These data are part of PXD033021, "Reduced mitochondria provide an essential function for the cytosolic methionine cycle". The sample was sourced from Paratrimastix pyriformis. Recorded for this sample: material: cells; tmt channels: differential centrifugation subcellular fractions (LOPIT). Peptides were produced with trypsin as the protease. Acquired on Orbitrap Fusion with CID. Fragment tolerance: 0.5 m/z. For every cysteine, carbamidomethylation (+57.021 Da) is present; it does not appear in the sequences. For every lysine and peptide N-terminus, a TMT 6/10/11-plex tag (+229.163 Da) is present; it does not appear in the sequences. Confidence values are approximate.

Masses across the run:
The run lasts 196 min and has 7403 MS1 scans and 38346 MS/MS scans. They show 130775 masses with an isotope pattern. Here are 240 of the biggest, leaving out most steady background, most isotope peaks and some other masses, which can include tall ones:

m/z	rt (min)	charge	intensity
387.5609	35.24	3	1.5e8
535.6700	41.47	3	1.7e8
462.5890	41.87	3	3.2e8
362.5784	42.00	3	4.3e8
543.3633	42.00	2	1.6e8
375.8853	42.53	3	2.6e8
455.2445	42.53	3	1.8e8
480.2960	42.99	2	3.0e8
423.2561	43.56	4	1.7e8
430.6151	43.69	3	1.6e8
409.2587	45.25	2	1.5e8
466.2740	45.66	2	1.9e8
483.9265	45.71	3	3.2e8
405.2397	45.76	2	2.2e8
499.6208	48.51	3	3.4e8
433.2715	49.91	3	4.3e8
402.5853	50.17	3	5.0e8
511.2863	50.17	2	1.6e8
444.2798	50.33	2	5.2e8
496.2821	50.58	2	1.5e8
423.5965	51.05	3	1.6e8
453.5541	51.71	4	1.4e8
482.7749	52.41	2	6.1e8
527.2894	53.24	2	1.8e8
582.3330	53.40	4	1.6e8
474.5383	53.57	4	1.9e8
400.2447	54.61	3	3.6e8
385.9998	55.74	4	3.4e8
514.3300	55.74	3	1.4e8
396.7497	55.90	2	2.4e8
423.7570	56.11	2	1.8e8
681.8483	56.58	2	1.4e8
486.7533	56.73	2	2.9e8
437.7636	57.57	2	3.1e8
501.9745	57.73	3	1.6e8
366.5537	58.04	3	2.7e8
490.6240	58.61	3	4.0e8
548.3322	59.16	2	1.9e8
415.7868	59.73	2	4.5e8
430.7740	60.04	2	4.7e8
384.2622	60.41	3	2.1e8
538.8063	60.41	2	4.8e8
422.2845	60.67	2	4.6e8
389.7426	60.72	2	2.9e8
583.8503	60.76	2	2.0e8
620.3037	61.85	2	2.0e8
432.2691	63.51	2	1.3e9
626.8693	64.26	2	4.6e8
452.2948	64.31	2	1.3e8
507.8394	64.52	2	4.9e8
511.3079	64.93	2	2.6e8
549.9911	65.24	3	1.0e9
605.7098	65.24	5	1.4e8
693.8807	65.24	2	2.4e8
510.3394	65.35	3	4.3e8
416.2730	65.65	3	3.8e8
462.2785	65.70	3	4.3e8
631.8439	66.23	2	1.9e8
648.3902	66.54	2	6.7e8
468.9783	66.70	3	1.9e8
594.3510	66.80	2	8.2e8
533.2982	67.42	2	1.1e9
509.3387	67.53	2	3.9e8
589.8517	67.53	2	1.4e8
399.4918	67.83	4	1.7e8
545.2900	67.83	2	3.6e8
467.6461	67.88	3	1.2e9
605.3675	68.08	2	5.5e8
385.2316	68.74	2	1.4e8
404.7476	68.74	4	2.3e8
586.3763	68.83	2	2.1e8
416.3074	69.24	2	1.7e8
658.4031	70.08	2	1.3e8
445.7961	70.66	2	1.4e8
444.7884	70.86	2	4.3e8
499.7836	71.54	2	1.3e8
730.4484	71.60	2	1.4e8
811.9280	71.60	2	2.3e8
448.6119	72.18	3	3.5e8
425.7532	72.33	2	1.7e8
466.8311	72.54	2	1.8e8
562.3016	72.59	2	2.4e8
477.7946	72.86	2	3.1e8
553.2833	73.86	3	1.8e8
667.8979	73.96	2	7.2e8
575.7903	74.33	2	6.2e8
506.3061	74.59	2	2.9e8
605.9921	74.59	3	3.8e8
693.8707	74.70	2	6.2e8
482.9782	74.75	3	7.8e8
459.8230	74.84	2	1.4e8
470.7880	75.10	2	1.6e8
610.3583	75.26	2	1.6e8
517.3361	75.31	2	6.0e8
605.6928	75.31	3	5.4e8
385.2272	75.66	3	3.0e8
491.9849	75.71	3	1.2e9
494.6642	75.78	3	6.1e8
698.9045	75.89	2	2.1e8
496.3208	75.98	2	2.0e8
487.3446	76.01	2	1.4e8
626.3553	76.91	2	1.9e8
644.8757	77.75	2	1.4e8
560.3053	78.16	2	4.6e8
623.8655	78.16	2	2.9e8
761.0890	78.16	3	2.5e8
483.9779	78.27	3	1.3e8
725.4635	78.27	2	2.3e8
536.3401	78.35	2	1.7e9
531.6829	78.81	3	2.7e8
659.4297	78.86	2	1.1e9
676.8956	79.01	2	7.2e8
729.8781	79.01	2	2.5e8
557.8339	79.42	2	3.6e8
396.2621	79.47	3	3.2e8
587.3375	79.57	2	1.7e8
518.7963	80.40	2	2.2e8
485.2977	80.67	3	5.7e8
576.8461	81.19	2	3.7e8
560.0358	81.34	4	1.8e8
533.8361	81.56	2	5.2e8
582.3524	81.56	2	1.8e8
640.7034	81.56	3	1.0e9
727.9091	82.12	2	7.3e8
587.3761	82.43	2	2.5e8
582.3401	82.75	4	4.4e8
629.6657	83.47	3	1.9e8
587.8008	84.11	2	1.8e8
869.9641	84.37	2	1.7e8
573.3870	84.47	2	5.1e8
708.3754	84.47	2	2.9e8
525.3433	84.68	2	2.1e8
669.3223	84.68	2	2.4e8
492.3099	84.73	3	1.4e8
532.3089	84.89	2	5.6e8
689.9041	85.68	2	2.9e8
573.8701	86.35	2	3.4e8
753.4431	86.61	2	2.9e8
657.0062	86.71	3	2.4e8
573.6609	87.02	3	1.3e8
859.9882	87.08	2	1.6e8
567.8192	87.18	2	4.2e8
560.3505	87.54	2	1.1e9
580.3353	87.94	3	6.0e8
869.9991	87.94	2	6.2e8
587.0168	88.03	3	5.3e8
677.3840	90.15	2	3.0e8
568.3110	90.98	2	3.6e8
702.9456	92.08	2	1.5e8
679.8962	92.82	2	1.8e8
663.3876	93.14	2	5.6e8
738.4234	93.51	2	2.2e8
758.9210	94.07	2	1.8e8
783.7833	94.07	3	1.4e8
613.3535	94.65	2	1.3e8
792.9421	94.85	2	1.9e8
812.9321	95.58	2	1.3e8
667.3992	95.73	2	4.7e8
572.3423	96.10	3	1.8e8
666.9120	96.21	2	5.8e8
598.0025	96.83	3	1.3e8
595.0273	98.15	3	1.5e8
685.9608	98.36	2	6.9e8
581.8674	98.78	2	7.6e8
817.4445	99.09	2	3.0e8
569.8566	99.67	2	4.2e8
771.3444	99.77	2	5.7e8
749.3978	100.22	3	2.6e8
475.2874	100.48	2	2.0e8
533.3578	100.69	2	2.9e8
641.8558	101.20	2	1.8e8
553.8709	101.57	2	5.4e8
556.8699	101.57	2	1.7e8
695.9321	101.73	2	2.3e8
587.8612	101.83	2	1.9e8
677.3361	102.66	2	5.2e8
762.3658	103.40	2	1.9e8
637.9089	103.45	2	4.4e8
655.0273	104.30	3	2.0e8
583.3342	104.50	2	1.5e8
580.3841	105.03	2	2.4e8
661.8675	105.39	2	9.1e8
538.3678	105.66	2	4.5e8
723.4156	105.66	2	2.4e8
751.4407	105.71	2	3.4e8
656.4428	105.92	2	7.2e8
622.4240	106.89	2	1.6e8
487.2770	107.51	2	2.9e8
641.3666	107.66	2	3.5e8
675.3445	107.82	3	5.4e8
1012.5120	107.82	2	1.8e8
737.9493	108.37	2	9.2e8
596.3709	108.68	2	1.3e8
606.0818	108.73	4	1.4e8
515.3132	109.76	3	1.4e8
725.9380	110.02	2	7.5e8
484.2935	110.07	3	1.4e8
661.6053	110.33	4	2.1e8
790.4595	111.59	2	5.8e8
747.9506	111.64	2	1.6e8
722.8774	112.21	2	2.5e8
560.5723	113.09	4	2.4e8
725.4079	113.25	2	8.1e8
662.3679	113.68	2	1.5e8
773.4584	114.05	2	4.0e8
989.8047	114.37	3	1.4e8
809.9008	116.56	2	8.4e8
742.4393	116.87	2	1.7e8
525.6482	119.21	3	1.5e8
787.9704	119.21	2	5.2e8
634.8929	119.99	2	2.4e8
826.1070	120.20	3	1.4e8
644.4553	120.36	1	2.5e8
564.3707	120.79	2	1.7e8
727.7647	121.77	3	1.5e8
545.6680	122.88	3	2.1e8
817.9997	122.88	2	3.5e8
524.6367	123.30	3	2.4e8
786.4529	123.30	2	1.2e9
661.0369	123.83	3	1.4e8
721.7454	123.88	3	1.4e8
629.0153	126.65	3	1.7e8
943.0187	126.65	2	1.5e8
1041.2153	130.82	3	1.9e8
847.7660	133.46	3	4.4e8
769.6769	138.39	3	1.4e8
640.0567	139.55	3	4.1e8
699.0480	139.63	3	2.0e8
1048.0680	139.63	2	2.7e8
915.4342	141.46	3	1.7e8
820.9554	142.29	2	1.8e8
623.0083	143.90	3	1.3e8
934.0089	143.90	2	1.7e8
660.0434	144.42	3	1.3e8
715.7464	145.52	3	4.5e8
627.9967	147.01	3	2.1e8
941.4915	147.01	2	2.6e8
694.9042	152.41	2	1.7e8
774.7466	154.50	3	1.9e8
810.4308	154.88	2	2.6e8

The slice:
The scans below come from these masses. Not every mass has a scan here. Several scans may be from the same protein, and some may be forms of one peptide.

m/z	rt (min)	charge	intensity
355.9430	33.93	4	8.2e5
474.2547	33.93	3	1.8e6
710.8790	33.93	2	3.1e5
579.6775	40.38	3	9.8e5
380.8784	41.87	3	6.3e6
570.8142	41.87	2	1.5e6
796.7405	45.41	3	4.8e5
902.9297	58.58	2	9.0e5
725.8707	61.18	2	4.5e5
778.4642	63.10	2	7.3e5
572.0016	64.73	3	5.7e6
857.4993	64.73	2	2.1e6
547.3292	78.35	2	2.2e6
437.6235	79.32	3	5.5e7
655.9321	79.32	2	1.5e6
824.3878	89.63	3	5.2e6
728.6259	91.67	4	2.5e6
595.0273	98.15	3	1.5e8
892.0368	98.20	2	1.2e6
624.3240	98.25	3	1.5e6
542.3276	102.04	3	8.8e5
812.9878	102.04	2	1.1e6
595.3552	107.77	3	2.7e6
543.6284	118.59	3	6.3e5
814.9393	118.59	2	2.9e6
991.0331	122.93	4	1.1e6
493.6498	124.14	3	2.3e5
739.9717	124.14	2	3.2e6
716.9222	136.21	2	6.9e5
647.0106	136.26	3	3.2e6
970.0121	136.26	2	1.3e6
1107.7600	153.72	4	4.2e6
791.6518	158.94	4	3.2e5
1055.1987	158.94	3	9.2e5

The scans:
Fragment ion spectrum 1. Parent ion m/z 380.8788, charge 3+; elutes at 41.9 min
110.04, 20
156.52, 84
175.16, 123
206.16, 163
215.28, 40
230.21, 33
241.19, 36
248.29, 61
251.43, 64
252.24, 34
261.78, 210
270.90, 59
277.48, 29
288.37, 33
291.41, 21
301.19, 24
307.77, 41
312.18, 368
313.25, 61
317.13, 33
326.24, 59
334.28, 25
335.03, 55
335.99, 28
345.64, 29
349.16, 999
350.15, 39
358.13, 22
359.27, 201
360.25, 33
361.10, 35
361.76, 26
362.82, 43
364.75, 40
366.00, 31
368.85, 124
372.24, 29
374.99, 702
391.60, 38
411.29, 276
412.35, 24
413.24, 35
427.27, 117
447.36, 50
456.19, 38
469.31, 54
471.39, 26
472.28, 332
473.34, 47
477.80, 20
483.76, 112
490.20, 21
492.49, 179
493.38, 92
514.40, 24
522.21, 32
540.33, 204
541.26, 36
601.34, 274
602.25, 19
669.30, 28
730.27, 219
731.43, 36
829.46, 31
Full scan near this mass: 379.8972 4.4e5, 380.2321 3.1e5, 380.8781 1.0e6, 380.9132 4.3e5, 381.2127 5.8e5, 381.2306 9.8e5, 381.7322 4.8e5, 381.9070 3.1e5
Top candidate: ELEEVHR (confidence 0.99)
Fragment annotation: 175.16 y1, 312.18 y2, 156.52 y2^2, 411.29 y3, 206.16 y3^2, 540.33 y4, 669.30 y5, 359.27 b1, 472.28 b2, 601.34 b3, 730.27 b4, 829.46 b5, 483.76 b6^2, 261.78 y4-18^2 or y6^3, 374.99 parent-18^3, 110.04 imm(H), 360.25 b1+i, 412.35 y3+i, 473.34 b2+i, 541.26 y4+i, 602.25 b3+i, 731.43 b4+i

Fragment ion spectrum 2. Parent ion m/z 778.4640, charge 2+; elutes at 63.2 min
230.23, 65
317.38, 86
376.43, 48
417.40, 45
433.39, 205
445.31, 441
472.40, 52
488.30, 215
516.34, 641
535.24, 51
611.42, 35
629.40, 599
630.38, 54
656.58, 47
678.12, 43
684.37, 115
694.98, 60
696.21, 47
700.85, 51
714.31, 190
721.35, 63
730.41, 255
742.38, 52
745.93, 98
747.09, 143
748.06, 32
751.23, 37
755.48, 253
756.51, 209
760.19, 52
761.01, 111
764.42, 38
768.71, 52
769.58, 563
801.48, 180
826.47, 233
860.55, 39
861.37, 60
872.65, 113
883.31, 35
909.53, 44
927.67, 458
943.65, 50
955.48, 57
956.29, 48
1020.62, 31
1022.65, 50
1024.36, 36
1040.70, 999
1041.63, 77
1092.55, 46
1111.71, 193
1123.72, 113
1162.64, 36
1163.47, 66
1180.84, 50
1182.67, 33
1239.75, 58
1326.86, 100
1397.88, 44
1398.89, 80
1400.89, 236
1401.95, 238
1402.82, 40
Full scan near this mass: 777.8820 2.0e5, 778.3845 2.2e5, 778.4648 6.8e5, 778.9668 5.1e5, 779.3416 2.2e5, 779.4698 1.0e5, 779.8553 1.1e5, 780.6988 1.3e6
Top candidate: SQAPAAATPVGK (confidence 0.99)
Fragment annotation: 376.43 y1, 433.39 y2, 629.40 y4, 730.41 y5, 801.48 y6, 872.65 y7, 943.65 y8, 472.40 y8^2, 1040.70 y9, 1111.71 y10, 1239.75 y11, 317.38 b1, 445.31 b2, 516.34 b3, 684.37 b5, 755.48 b6, 826.47 b7, 927.67 b8, 1123.72 b10, 1180.84 b11, 1022.65 y9-18, 909.53 b8-18, 1162.64 b11-18, 417.40 a2, 488.30 a3, 656.58 a5, 769.58 parent-18^2, 630.38 y4+i, 1041.63 y9+i

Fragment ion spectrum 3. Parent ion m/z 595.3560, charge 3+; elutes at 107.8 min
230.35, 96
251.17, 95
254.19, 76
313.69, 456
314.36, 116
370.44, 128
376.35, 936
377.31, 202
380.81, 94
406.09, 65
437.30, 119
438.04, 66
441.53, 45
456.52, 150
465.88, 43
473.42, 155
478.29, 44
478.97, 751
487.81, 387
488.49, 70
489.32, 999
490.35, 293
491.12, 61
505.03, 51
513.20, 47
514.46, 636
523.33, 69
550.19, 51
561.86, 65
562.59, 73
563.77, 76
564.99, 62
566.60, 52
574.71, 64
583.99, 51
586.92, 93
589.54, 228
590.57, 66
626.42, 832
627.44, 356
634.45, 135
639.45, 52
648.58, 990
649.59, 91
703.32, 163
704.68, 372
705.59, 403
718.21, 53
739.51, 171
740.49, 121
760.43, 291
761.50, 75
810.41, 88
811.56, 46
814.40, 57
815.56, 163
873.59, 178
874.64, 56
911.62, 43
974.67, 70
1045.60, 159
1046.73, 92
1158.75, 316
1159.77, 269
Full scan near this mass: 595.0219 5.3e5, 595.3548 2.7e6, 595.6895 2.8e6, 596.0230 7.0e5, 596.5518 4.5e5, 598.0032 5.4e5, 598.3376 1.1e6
Top candidate: CQ[Deamidated]ALGITALHIK (confidence 0.90)
Fragment annotation: 376.35 y1, 489.32 y2, 626.42 y3, 313.69 y3^2, 739.51 y4, 370.44 y4^2, 911.62 y6, 456.52 y6^2, 703.32 b4, 760.43 b5, 380.81 b5^2, 873.59 b6, 437.30 b6^2, 974.67 b7, 487.81 b7^2, 1045.60 b8, 523.33 b8^2, 1158.75 b9, 648.58 b10^2, 704.68 b11^2, 478.97 b7-18^2, 514.46 b8-18^2, 639.45 b10-18^2, 377.31 y1+i, 490.35 y2+i, 627.44 y3+i, 761.50 b5+i, 874.64 b6+i, 1046.73 b8+i, 1159.77 b9+i

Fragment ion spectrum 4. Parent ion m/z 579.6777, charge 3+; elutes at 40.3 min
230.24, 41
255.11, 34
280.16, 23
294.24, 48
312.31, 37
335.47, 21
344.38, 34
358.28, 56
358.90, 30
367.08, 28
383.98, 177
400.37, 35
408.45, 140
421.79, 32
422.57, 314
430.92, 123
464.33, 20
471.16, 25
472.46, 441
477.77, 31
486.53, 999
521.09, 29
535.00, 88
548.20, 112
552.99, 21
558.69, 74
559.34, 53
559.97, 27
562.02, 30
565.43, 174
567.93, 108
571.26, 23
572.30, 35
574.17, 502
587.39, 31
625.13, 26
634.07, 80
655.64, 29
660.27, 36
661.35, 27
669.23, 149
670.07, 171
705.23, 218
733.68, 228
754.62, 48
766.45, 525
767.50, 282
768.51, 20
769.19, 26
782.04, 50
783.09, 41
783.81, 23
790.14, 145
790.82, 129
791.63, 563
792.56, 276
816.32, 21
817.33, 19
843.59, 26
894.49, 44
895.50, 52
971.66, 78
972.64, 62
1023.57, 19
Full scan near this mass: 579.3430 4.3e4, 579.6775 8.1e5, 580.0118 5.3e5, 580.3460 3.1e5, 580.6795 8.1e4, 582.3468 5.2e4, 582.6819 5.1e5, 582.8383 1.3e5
Top candidate: KQQQPPTAAGPR (confidence 0.99)
Fragment annotation: 400.37 y4, 471.16 y5, 572.30 y6, 335.47 y7^2, 766.45 y8, 383.98 y8^2, 894.49 y9, 587.39 b1, 843.59 b3, 422.57 b3^2, 971.66 b4, 486.53 b4^2, 535.00 b5^2, 634.07 b7^2, 705.23 b9^2, 733.68 b10^2, 782.04 b11^2, 669.23 y7 or b8^2, 767.50 y8+i, 972.64 b4+i

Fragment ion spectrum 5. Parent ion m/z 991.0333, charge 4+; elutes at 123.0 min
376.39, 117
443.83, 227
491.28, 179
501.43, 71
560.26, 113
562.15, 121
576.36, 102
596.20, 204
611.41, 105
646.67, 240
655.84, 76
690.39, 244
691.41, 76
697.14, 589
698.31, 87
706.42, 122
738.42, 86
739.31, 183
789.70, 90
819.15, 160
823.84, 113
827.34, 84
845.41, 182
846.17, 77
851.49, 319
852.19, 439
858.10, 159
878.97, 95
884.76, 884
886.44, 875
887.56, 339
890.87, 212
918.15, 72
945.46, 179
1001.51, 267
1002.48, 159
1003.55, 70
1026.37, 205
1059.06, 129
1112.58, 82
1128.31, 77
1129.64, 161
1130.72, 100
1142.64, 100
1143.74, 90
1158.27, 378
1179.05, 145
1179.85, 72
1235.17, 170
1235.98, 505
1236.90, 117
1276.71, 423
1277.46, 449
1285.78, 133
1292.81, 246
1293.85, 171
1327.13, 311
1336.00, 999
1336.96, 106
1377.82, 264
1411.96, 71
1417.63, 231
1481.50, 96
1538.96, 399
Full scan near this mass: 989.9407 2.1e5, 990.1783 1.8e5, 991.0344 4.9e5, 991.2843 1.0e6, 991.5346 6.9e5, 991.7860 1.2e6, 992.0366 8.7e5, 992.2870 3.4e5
Top candidate: VPGQPVSAATATTPAVQNLHDAITVYQDPVQADK (confidence 0.99)
Fragment annotation: 376.39 y1, 491.28 y2, 562.15 y3, 690.39 y4, 886.44 y6, 443.83 y6^2, 1001.51 y7, 501.43 y7^2, 1129.64 y8, 1142.64 y18^2, 819.15 y20^3, 851.49 y21^3, 1327.13 y22^2, 884.76 y22^3, 611.41 b4, 1179.05 b22^2, 1235.17 b23^2, 1285.78 b24^2, 1112.58 y8-17, 1292.81 y9 or b12-17, 887.56 y6+i, 1002.48 y7+i, 1130.72 y8+i

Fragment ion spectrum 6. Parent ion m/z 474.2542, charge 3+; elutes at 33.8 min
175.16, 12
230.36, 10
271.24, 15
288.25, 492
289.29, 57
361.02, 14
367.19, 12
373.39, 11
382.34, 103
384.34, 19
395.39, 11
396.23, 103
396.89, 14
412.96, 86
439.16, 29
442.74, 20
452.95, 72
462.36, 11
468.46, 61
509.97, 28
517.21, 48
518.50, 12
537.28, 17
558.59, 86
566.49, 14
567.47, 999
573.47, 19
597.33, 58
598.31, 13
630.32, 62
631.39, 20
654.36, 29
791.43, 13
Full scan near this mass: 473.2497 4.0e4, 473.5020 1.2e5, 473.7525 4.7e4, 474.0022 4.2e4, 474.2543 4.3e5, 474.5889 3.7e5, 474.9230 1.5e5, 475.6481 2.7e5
Top candidate: HTEGHLNDLR (confidence 0.99)
Fragment annotation: 288.25 y2, 517.21 y4, 630.32 y5, 412.96 y7^2, 597.33 b3, 654.36 b4, 791.43 b5, 396.23 b5^2, 452.95 b6^2, 509.97 b7^2, 567.47 b8^2, 558.59 b8-18^2 or b8-17^2, 598.31 b3+i, 631.39 y5+i

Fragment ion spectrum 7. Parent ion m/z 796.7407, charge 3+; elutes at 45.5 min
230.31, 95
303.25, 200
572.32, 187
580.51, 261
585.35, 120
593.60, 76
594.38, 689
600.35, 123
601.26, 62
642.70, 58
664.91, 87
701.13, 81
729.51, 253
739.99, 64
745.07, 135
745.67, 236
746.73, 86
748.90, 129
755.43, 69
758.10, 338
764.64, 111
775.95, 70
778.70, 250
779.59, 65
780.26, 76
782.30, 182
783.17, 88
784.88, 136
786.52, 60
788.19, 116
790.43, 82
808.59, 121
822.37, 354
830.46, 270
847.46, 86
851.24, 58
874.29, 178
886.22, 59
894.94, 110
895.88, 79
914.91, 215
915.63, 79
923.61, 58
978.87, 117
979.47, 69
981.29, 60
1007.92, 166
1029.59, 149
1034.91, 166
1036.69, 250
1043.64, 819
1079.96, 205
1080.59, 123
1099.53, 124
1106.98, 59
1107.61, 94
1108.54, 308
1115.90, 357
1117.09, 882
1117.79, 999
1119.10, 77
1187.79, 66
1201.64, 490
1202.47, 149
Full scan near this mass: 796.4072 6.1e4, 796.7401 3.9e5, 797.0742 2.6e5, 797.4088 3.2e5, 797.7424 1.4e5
Top candidate: SGPEETKPTEEGQQEQR (confidence 0.99)
Fragment annotation: 303.25 y2, 745.67 y6, 874.29 y7, 1201.64 y10, 780.26 y11^2, 894.94 y13^2, 1007.92 y15^2, 1036.69 y16^2, 600.35 b4, 729.51 b5, 1187.79 b7, 594.38 b7^2, 758.10 b10^2, 822.37 b11^2, 851.24 b12^2, 914.91 b13^2, 979.47 b14^2, 1043.64 b15^2, 1107.61 b16^2, 886.22 y13-18^2, 830.46 b6 or y12^2, 746.73 y6+i, 1202.47 y10+i

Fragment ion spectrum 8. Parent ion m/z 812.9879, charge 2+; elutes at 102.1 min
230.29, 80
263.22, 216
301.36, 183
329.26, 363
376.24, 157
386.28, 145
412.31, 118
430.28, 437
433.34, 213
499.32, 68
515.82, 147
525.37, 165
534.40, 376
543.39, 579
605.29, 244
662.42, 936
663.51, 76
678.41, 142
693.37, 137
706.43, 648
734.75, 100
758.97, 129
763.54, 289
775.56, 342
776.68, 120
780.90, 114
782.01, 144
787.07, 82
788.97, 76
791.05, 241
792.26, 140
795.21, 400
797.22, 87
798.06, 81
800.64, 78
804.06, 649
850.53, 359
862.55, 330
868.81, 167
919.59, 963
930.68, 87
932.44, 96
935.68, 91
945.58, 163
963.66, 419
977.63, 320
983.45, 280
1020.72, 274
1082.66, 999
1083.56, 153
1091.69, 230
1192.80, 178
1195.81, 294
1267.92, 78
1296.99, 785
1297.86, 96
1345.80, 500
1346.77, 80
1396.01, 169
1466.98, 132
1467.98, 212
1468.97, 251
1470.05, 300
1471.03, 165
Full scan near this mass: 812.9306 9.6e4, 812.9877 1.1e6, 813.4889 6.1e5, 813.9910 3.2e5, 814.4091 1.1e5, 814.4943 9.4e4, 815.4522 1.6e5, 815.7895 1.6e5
Top candidate: VTLYGSLGATGK (confidence 0.99)
Fragment annotation: 376.24 y1, 433.34 y2, 534.40 y3, 605.29 y4, 662.42 y5, 775.56 y6, 862.55 y7, 919.59 y8, 1082.66 y9, 1195.81 y10, 329.26 b1, 430.28 b2, 543.39 b3, 706.43 b4, 763.54 b5, 850.53 b6, 963.66 b7, 1020.72 b8, 1091.69 b9, 1192.80 b10, 412.31 b2-18, 525.37 b3-18, 945.58 b7-18, 301.36 a1, 678.41 a4, 804.06 parent-18^2, 663.51 y5+i, 776.68 y6+i, 1083.56 y9+i

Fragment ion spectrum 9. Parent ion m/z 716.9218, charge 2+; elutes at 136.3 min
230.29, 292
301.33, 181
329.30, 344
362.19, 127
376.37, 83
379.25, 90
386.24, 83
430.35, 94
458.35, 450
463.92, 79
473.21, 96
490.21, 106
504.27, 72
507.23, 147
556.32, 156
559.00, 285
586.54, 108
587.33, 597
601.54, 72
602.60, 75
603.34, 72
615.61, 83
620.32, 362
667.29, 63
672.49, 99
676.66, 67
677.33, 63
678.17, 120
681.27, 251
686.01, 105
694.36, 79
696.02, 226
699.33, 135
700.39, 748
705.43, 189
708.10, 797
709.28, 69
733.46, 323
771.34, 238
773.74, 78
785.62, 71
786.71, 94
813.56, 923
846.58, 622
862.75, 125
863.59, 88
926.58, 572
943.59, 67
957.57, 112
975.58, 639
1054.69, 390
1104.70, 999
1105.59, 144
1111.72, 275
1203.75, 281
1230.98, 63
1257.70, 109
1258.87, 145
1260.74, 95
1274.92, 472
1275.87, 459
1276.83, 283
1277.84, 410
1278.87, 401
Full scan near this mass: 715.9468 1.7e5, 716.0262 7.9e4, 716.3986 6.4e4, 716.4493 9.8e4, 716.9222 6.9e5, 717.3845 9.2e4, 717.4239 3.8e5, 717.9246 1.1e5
Top candidate: VEELILQGFR (confidence 0.99)
Fragment annotation: 379.25 y3, 507.23 y4, 620.32 y5, 733.46 y6, 846.58 y7, 975.58 y8, 1104.70 y9, 329.30 b1, 458.35 b2, 587.33 b3, 700.39 b4, 813.56 b5, 926.58 b6, 1054.69 b7, 1111.72 b8, 1258.87 b9, 362.19 y3-17, 490.21 y4-17, 603.34 y5-17, 957.57 y8-18, 301.33 a1, 430.35 a2, 672.49 a4, 785.62 a5, 708.10 parent-18^2, 1105.59 y9+i

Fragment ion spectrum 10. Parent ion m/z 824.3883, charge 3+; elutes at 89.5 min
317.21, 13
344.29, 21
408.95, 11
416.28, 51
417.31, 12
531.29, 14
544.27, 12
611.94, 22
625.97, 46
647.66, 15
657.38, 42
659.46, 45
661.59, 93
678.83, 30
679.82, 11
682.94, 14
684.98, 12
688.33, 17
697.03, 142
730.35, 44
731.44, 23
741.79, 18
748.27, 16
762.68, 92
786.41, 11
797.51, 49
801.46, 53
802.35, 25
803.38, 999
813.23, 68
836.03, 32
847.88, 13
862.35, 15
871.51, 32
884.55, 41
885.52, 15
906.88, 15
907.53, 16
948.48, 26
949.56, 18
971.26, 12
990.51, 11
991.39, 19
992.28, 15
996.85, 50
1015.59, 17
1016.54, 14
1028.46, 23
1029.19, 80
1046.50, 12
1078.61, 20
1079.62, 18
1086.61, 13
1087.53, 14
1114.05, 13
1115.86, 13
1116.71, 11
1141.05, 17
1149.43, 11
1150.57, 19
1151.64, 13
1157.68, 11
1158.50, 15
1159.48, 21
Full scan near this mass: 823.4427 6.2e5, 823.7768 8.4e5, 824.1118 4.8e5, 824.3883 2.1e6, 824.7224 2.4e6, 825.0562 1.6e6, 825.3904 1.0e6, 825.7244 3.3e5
Top candidate: ADRDESSPYAAMM[Oxidation]AAQDVAAR (confidence 0.95); else ADRDESSPYAAM[Oxidation]MAAQDVAAR (confidence 0.05)
Fragment annotation, assuming the first: 659.46 y6, 730.35 y7, 801.46 y8, 948.48 y9, 344.29 b4^2, 625.97 b9^2, 661.59 b10^2, 697.03 b11^2, 762.68 b12^2, 836.03 b13^2, 871.51 b14^2, 731.44 y7+i, 802.35 y8+i, 949.56 y9+i

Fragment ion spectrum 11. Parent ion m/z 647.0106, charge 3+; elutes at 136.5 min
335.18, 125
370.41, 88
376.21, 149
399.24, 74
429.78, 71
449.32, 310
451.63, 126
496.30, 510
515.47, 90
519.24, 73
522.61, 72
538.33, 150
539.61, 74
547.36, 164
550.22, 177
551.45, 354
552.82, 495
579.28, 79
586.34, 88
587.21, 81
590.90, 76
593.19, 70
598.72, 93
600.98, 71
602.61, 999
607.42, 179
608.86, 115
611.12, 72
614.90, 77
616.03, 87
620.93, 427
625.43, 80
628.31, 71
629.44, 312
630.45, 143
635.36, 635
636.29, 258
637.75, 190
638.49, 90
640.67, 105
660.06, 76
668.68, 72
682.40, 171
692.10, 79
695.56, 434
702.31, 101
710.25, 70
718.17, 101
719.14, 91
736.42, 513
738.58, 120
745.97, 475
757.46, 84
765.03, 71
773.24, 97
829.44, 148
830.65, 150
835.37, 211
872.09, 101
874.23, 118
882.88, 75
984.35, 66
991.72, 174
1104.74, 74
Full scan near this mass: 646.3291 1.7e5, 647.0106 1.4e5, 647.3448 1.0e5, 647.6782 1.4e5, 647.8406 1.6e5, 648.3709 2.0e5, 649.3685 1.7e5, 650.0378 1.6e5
Top candidate: ALELTYALVDATNCR (confidence 0.99)
Fragment annotation: 335.18 y2, 449.32 y3, 550.22 y4, 736.42 y6, 835.37 y7, 757.46 b5, 991.72 b7, 496.30 b7^2, 1104.74 b8, 552.82 b8^2, 602.61 b9^2, 660.06 b10^2, 695.56 b11^2, 745.97 b12^2, 638.49 b4-18, 874.23 b14-18^2, 515.47 a3

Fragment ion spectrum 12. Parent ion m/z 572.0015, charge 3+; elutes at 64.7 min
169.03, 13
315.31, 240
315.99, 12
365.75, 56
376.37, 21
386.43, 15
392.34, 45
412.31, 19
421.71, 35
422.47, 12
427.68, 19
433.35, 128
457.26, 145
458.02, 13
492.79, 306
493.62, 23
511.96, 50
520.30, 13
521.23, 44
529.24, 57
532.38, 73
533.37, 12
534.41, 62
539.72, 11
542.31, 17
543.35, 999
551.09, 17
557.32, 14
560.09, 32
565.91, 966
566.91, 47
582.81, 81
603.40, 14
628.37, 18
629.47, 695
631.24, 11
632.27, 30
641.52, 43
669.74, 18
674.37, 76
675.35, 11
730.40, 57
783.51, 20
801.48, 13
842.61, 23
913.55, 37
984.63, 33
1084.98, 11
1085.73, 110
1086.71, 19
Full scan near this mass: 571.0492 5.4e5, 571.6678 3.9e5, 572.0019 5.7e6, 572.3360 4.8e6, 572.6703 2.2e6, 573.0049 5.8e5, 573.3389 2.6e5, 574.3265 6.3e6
Compared with scan 2, the neutral mass is about 158.07 Da heavier. The peaks in common include that scan's y1, y2, y4 and y5. Shifted by that mass: that scan's b2 to 603.40 (b4 here), b3 to 674.37 (b5 here), b5 to 842.61 (b7 here), b6 to 913.55 (b8 here), b7 to 984.63 (b9 here).
Top candidate: SASQAPAAATPVGK (confidence 0.99)
Fragment annotation: 376.37 y1, 433.35 y2, 532.38 y3, 629.47 y4, 315.31 y4^2, 730.40 y5, 365.75 y5^2, 603.40 b4, 674.37 b5, 842.61 b7, 421.71 b7^2, 913.55 b8, 984.63 b9, 492.79 b9^2, 1085.73 b10, 543.35 b10^2, 641.52 b12^2, 783.51 y6-18, 511.96 y9-18^2, 534.41 b10-18^2, 582.81 b11-18^2, 457.26 b3-18 or b8^2, 565.91 parent-18^3, 533.37 y3+i, 675.35 b5+i, 1086.71 b10+i

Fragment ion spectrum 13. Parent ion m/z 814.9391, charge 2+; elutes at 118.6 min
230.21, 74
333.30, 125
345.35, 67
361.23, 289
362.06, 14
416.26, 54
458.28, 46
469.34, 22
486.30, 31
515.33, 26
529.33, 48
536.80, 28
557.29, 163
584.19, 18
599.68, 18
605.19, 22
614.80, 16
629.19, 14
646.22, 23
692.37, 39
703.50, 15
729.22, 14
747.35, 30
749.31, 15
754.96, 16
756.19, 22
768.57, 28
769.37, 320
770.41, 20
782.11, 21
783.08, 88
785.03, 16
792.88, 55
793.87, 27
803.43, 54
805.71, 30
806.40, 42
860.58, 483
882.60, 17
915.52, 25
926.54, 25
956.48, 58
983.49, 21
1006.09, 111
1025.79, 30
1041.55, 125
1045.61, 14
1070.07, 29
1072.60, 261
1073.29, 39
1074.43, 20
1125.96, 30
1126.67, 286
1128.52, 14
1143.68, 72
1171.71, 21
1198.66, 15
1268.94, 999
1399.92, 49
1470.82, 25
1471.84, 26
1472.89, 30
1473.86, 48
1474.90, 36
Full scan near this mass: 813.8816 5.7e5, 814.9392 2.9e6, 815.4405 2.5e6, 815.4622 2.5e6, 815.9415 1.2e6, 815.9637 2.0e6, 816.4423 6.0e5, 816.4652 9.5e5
Top candidate: MPVPDLTCPLTR (confidence 0.99)
Fragment annotation: 486.30 y4, 646.22 y5, 747.35 y6, 860.58 y7, 1072.60 y9, 536.80 y9^2, 1171.71 y10, 1268.94 y11, 361.23 b1, 458.28 b2, 557.29 b3, 769.37 b5, 882.60 b6, 983.49 b7, 1143.68 b8, 469.34 y4-17, 1126.67 b8-17, 333.30 a1, 529.33 a3, 362.06 b1+i, 770.41 b5+i

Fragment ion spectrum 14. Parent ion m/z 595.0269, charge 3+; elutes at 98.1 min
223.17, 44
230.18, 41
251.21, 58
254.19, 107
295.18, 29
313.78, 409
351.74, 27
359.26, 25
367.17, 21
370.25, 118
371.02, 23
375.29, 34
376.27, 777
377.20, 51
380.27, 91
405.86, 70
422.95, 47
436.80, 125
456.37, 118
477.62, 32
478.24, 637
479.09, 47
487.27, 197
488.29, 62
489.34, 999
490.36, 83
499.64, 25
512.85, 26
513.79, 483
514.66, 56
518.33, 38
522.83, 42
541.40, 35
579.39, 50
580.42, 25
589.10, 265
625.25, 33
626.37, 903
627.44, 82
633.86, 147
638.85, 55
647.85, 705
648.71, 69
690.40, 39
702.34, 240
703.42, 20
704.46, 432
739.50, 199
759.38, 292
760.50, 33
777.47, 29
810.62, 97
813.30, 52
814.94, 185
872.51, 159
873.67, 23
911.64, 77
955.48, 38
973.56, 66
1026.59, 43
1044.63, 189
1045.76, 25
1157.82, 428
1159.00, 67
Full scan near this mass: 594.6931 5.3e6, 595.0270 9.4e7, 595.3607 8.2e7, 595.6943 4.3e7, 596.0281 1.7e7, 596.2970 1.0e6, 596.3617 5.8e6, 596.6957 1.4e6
Compared with scan 3, this peptide measures about 0.99 Da lighter. Shared peaks include scan 3's y1, y2, y3, y3^2, y4, y4^2, y6 and y6^2.
Top candidate: CQALGITALHIK (confidence 0.99)
Fragment annotation: 376.27 y1, 489.34 y2, 626.37 y3, 313.78 y3^2, 739.50 y4, 370.25 y4^2, 810.62 y5, 405.86 y5^2, 911.64 y6, 456.37 y6^2, 512.85 y7^2, 541.40 y8^2, 633.86 y10^2, 518.33 b2, 702.34 b4, 759.38 b5, 380.27 b5^2, 872.51 b6, 436.80 b6^2, 973.56 b7, 487.27 b7^2, 1044.63 b8, 522.83 b8^2, 1157.82 b9, 579.39 b9^2, 647.85 b10^2, 704.46 b11^2, 359.26 y1-17, 955.48 b7-18, 478.24 b7-18^2, 1026.59 b8-18, 513.79 b8-18^2, 638.85 b10-18^2, 377.20 y1+i, 490.36 y2+i, 627.44 y3+i, 703.42 b4+i, 760.50 b5+i, 873.67 b6+i, 1045.76 b8+i, 1159.00 b9+i

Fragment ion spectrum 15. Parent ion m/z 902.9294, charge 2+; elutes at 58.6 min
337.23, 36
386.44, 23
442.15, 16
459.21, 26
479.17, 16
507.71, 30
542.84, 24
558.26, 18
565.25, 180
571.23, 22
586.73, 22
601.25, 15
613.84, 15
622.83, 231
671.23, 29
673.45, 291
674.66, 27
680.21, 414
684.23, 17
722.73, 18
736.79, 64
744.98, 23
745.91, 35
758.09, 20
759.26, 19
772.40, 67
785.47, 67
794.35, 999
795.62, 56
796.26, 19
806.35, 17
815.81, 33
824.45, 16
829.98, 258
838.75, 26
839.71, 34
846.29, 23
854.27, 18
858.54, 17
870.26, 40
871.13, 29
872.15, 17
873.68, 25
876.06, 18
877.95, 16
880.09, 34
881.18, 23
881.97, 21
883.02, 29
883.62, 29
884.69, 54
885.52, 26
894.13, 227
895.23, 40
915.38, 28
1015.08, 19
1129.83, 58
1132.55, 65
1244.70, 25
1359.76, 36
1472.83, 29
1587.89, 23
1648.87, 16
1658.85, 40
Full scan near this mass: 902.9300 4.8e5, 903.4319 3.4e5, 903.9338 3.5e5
Top candidate: RATDVQGGDDDLDAQ (confidence 0.99)
Fragment annotation: 1132.55 y11, 386.44 b1, 673.45 b4, 772.40 b5, 565.25 b9^2, 1244.70 b10, 622.83 b10^2, 1359.76 b11, 680.21 b11^2, 1472.83 b12, 1587.89 b13, 794.35 b13^2, 1658.85 b14, 829.98 b14^2, 883.62 b6-17, 894.13 parent-18^2

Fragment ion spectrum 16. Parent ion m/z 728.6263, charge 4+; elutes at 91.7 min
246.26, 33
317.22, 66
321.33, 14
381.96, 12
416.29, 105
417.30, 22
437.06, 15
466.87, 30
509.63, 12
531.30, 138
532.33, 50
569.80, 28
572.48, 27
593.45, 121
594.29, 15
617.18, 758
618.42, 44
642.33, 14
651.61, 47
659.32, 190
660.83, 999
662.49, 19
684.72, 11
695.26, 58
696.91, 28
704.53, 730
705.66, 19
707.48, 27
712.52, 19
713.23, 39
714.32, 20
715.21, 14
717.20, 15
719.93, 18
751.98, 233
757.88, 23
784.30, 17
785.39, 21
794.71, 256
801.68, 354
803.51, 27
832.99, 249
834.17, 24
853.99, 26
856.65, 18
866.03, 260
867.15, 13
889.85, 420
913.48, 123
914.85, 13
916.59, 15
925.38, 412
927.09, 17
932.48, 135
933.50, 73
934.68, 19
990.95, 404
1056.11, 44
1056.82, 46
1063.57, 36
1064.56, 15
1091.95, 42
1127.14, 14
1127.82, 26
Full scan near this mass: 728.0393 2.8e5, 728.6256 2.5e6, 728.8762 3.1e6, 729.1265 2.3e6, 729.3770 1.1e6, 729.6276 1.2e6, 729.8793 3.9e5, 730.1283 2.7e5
Compared with scan 10, this peptide measures about 440.33 Da heavier. Shared peaks include scan 10's y6 and y8. Shifted by that mass, divided by the ion's charge: scan 10's b13^2 to 1056.11 (b15^2 here).
Top candidate: VKADRDESSPYAAMMAAQDVAAR (confidence 0.99)
Fragment annotation: 246.26 y2, 317.22 y3, 416.29 y4, 531.30 y5, 659.32 y6, 801.68 y8, 932.48 y9, 466.87 y9^2, 1063.57 y10, 572.48 b6^2, 853.99 b11^2, 593.45 b12^3, 925.38 b13^2, 617.18 b13^3, 990.95 b14^2, 660.83 b14^3, 1056.11 b15^2, 704.53 b15^3, 751.98 b17^3, 794.71 b18^3, 832.99 b19^3, 866.03 b20^3, 913.48 b22^3, 889.85 b12^2 or b21^3, 417.30 y4+i, 1064.56 y10+i

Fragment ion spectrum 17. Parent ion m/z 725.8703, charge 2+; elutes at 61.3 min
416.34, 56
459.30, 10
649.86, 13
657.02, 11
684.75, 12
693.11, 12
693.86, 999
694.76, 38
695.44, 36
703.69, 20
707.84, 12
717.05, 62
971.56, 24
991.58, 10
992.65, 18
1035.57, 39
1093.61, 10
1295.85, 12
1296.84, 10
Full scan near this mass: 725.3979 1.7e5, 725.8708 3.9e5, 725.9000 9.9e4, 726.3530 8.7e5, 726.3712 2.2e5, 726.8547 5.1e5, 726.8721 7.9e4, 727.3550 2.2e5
Top candidate: AAMM[Oxidation]AAQDVAAR (confidence 0.20); else AAM[Oxidation]MAAQDVAAR (confidence 0.15)
Fragment annotation, assuming the first: 416.34 y4, 1035.57 b8, 717.05 parent-18^2

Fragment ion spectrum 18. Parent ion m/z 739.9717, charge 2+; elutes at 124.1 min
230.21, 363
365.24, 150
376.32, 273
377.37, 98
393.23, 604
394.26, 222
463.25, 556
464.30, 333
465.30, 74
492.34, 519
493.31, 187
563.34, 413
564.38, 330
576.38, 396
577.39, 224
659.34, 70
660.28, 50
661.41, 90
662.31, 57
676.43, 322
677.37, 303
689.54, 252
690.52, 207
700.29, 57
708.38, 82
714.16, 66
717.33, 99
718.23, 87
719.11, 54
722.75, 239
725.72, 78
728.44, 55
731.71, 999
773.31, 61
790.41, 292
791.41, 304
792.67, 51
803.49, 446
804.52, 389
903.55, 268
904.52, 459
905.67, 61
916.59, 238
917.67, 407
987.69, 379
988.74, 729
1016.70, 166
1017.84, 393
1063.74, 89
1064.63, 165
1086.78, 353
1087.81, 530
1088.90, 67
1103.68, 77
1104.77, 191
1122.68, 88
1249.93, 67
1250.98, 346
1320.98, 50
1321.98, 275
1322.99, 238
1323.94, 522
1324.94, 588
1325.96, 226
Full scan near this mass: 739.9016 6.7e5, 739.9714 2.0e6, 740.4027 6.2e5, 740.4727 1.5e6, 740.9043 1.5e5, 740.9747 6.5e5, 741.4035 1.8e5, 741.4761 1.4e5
Top candidate: YVALNLLSK (confidence 0.99)
Fragment annotation: 376.32 y1, 463.25 y2, 576.38 y3, 689.54 y4, 803.49 y5, 916.59 y6, 987.69 y7, 1086.78 y8, 393.23 b1, 492.34 b2, 563.34 b3, 676.43 b4, 790.41 b5, 903.55 b6, 1016.70 b7, 1103.68 b8, 773.31 b5-17, 365.24 a1, 377.37 y1+i, 394.26 b1+i, 493.31 b2+i

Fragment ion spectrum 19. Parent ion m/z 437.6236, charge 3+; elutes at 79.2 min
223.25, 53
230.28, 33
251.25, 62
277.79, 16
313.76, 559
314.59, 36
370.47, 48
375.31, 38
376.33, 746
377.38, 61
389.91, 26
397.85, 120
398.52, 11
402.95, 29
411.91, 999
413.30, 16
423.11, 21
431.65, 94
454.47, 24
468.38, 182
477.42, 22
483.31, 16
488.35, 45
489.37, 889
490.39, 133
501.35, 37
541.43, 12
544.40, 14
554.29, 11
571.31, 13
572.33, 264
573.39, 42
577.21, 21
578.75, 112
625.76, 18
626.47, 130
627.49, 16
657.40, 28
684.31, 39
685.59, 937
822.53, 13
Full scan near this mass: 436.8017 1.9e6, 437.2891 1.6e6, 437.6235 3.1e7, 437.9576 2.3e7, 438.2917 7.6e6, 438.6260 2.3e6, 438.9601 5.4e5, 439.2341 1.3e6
Against scan 14, the neutral mass is about 472.21 Da lighter. The peaks in common include scan 14's y1, y2, y3, y3^2 and y4^2. Shifted by that mass, divided by the ion's charge: scan 14's b7 to 501.35 (b3 here), b8 to 572.33 (b4 here), b9 to 685.59 (b5 here), b10^2 to 411.91 (b6^2 here), b11^2 to 468.38 (b7^2 here).
Top candidate: GITALHIK (confidence 0.99)
Fragment annotation: 376.33 y1, 489.37 y2, 626.47 y3, 313.76 y3^2, 370.47 y4^2, 501.35 b3, 572.33 b4, 685.59 b5, 822.53 b6, 411.91 b6^2, 468.38 b7^2, 402.95 b6-18^2, 431.65 parent-18^3, 377.38 y1+i, 490.39 y2+i, 573.39 b4+i, 627.49 y3+i

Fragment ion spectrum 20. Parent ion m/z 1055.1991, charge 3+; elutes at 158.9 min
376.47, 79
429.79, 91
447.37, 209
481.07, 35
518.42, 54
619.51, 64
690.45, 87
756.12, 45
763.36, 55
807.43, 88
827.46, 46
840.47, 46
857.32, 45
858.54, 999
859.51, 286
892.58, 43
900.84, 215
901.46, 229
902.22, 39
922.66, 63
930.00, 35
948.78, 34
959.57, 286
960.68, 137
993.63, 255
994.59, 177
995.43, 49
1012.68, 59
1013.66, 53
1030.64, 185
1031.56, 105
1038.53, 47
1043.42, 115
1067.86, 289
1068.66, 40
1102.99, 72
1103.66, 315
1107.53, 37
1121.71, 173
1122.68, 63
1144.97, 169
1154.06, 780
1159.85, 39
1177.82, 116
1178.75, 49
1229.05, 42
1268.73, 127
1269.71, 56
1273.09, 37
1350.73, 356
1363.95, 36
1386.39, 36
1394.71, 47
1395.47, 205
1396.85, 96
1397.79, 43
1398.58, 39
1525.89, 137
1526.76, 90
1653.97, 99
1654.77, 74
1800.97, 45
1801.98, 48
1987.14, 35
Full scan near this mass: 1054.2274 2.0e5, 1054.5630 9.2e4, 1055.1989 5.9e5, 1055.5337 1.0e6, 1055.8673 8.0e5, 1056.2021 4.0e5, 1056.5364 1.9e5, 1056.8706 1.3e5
Top candidate: YWDLDAQFQEQFGEFATPAATAAK (confidence 0.99)
Fragment annotation: 376.47 y1, 447.37 y2, 518.42 y3, 619.51 y4, 690.45 y5, 858.54 y7, 429.79 y7^2, 959.57 y8, 1030.64 y9, 1177.82 y10, 1363.95 y12, 756.12 y13^2, 948.78 y16^2, 807.43 b4, 922.66 b5, 993.63 b6, 1268.73 b8, 1396.85 b9, 1525.89 b10, 1653.97 b11, 1800.97 b12, 900.84 b12^2, 1987.14 b14, 1067.86 b15^2, 1394.71 b23^2, 1012.68 y9-18, 1159.85 y10-18, 1121.71 b7 or y19^2, 859.51 y7+i, 960.68 y8+i, 994.59 b6+i, 1031.56 y9+i, 1178.75 y10+i, 1269.71 b8+i, 1397.79 b9+i, 1526.76 b10+i, 1654.77 b11+i, 1801.98 b12+i

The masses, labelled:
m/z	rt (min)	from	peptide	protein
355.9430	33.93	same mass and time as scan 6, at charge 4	HTEGHLNDLR	Pre-mRNA-processing factor 39 (A0ABQ8UTA6)
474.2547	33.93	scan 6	HTEGHLNDLR	Pre-mRNA-processing factor 39 (A0ABQ8UTA6)
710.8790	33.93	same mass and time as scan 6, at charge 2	HTEGHLNDLR	Pre-mRNA-processing factor 39 (A0ABQ8UTA6)
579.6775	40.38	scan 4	KQQQPPTAAGPR	Pre-mRNA-processing factor 39 (A0ABQ8UTA6)
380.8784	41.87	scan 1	ELEEVHR	Synaptobrevin YKT6 (A0ABQ8UPQ5)
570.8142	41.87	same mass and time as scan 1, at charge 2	ELEEVHR	Synaptobrevin YKT6 (A0ABQ8UPQ5)
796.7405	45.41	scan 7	SGPEETKPTEEGQQEQR	protein-tyrosine-phosphatase (A0ABQ8UQ43)
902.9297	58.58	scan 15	RATDVQGGDDDLDAQ	protein-tyrosine-phosphatase (A0ABQ8UQ43)
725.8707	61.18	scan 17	AAMM[Oxidation]AAQDVAAR (only a guess)	Small subunit ribosomal protein S14e (A0ABQ9YMN4), if the peptide is right
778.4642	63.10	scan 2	SQAPAAATPVGK	protein-tyrosine-phosphatase (A0ABQ8UQ43)
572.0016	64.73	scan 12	SASQAPAAATPVGK	protein-tyrosine-phosphatase (A0ABQ8UQ43)
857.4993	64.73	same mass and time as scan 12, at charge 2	SASQAPAAATPVGK	protein-tyrosine-phosphatase (A0ABQ8UQ43)
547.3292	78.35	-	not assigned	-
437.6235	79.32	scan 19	GITALHIK	Small subunit ribosomal protein S14e (A0ABQ9YMN4)
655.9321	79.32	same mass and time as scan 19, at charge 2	GITALHIK	Small subunit ribosomal protein S14e (A0ABQ9YMN4)
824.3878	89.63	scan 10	ADRDESSPYAAMM[Oxidation]AAQDVAAR (site uncertain)	Small subunit ribosomal protein S14e (A0ABQ9YMN4)
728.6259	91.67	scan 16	VKADRDESSPYAAMMAAQDVAAR	Small subunit ribosomal protein S14e (A0ABQ9YMN4)
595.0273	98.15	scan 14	CQALGITALHIK	Small subunit ribosomal protein S14e (A0ABQ9YMN4)
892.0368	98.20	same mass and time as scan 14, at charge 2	CQALGITALHIK	Small subunit ribosomal protein S14e (A0ABQ9YMN4)
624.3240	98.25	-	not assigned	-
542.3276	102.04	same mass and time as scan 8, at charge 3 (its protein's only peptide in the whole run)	VTLYGSLGATGK	L-serine ammonia-lyase (A0ABQ8UM42) (rests on one peptide)
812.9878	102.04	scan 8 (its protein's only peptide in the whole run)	VTLYGSLGATGK	L-serine ammonia-lyase (A0ABQ8UM42) (rests on one peptide)
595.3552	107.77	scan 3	CQ[Deamidated]ALGITALHIK	Small subunit ribosomal protein S14e (A0ABQ9YMN4)
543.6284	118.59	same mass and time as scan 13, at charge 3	MPVPDLTCPLTR	AP-1 complex subunit gamma (A0ABQ8UI29)
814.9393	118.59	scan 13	MPVPDLTCPLTR	AP-1 complex subunit gamma (A0ABQ8UI29)
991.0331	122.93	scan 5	VPGQPVSAATATTPAVQNLHDAITVYQDPVQADK	Synaptobrevin YKT6 (A0ABQ8UPQ5)
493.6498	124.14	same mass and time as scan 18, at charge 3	YVALNLLSK	AP-1 complex subunit gamma (A0ABQ8UI29)
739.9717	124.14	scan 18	YVALNLLSK	AP-1 complex subunit gamma (A0ABQ8UI29)
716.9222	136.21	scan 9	VEELILQGFR	Synaptobrevin YKT6 (A0ABQ8UPQ5)
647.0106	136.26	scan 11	ALELTYALVDATNCR	AP-1 complex subunit gamma (A0ABQ8UI29)
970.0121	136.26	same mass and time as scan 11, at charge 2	ALELTYALVDATNCR	AP-1 complex subunit gamma (A0ABQ8UI29)
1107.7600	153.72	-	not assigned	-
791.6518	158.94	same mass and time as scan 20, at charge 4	YWDLDAQFQEQFGEFATPAATAAK	Pre-mRNA-processing factor 39 (A0ABQ8UTA6)
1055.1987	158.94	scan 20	YWDLDAQFQEQFGEFATPAATAAK	Pre-mRNA-processing factor 39 (A0ABQ8UTA6)

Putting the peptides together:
- Scans 1, 5 and 9: 3 peptides of Synaptobrevin YKT6 (PAPYR_2603, A0ABQ8UPQ5). These scans cover residues 42-51, 109-142 and 149-155 of its 202 residues.
- Scans 2, 7, 12 and 15: 4 peptides of protein-tyrosine-phosphatase (PAPYR_2310, A0ABQ8UQ43). These scans cover residues 188-201, 243-259 and 501-515 of its 515 residues.
- Scans 3, 10, 14, 16 and 19: 4 peptides of Small subunit ribosomal protein S14e (PAPYR_1246, A0ABQ9YMN4). These scans cover residues 71-105 of its 160 residues. Scan 17 may belong here too.
- Scans 4, 6 and 20: 3 peptides of Pre-mRNA-processing factor 39 (PAPYR_997, A0ABQ8UTA6). These scans cover residues 144-155, 165-174 and 469-492 of its 588 residues.
- Scans 11, 13 and 18: 3 peptides of AP-1 complex subunit gamma (PAPYR_5154, A0ABQ8UI29). These scans cover residues 367-375, 406-420 and 659-670 of its 689 residues.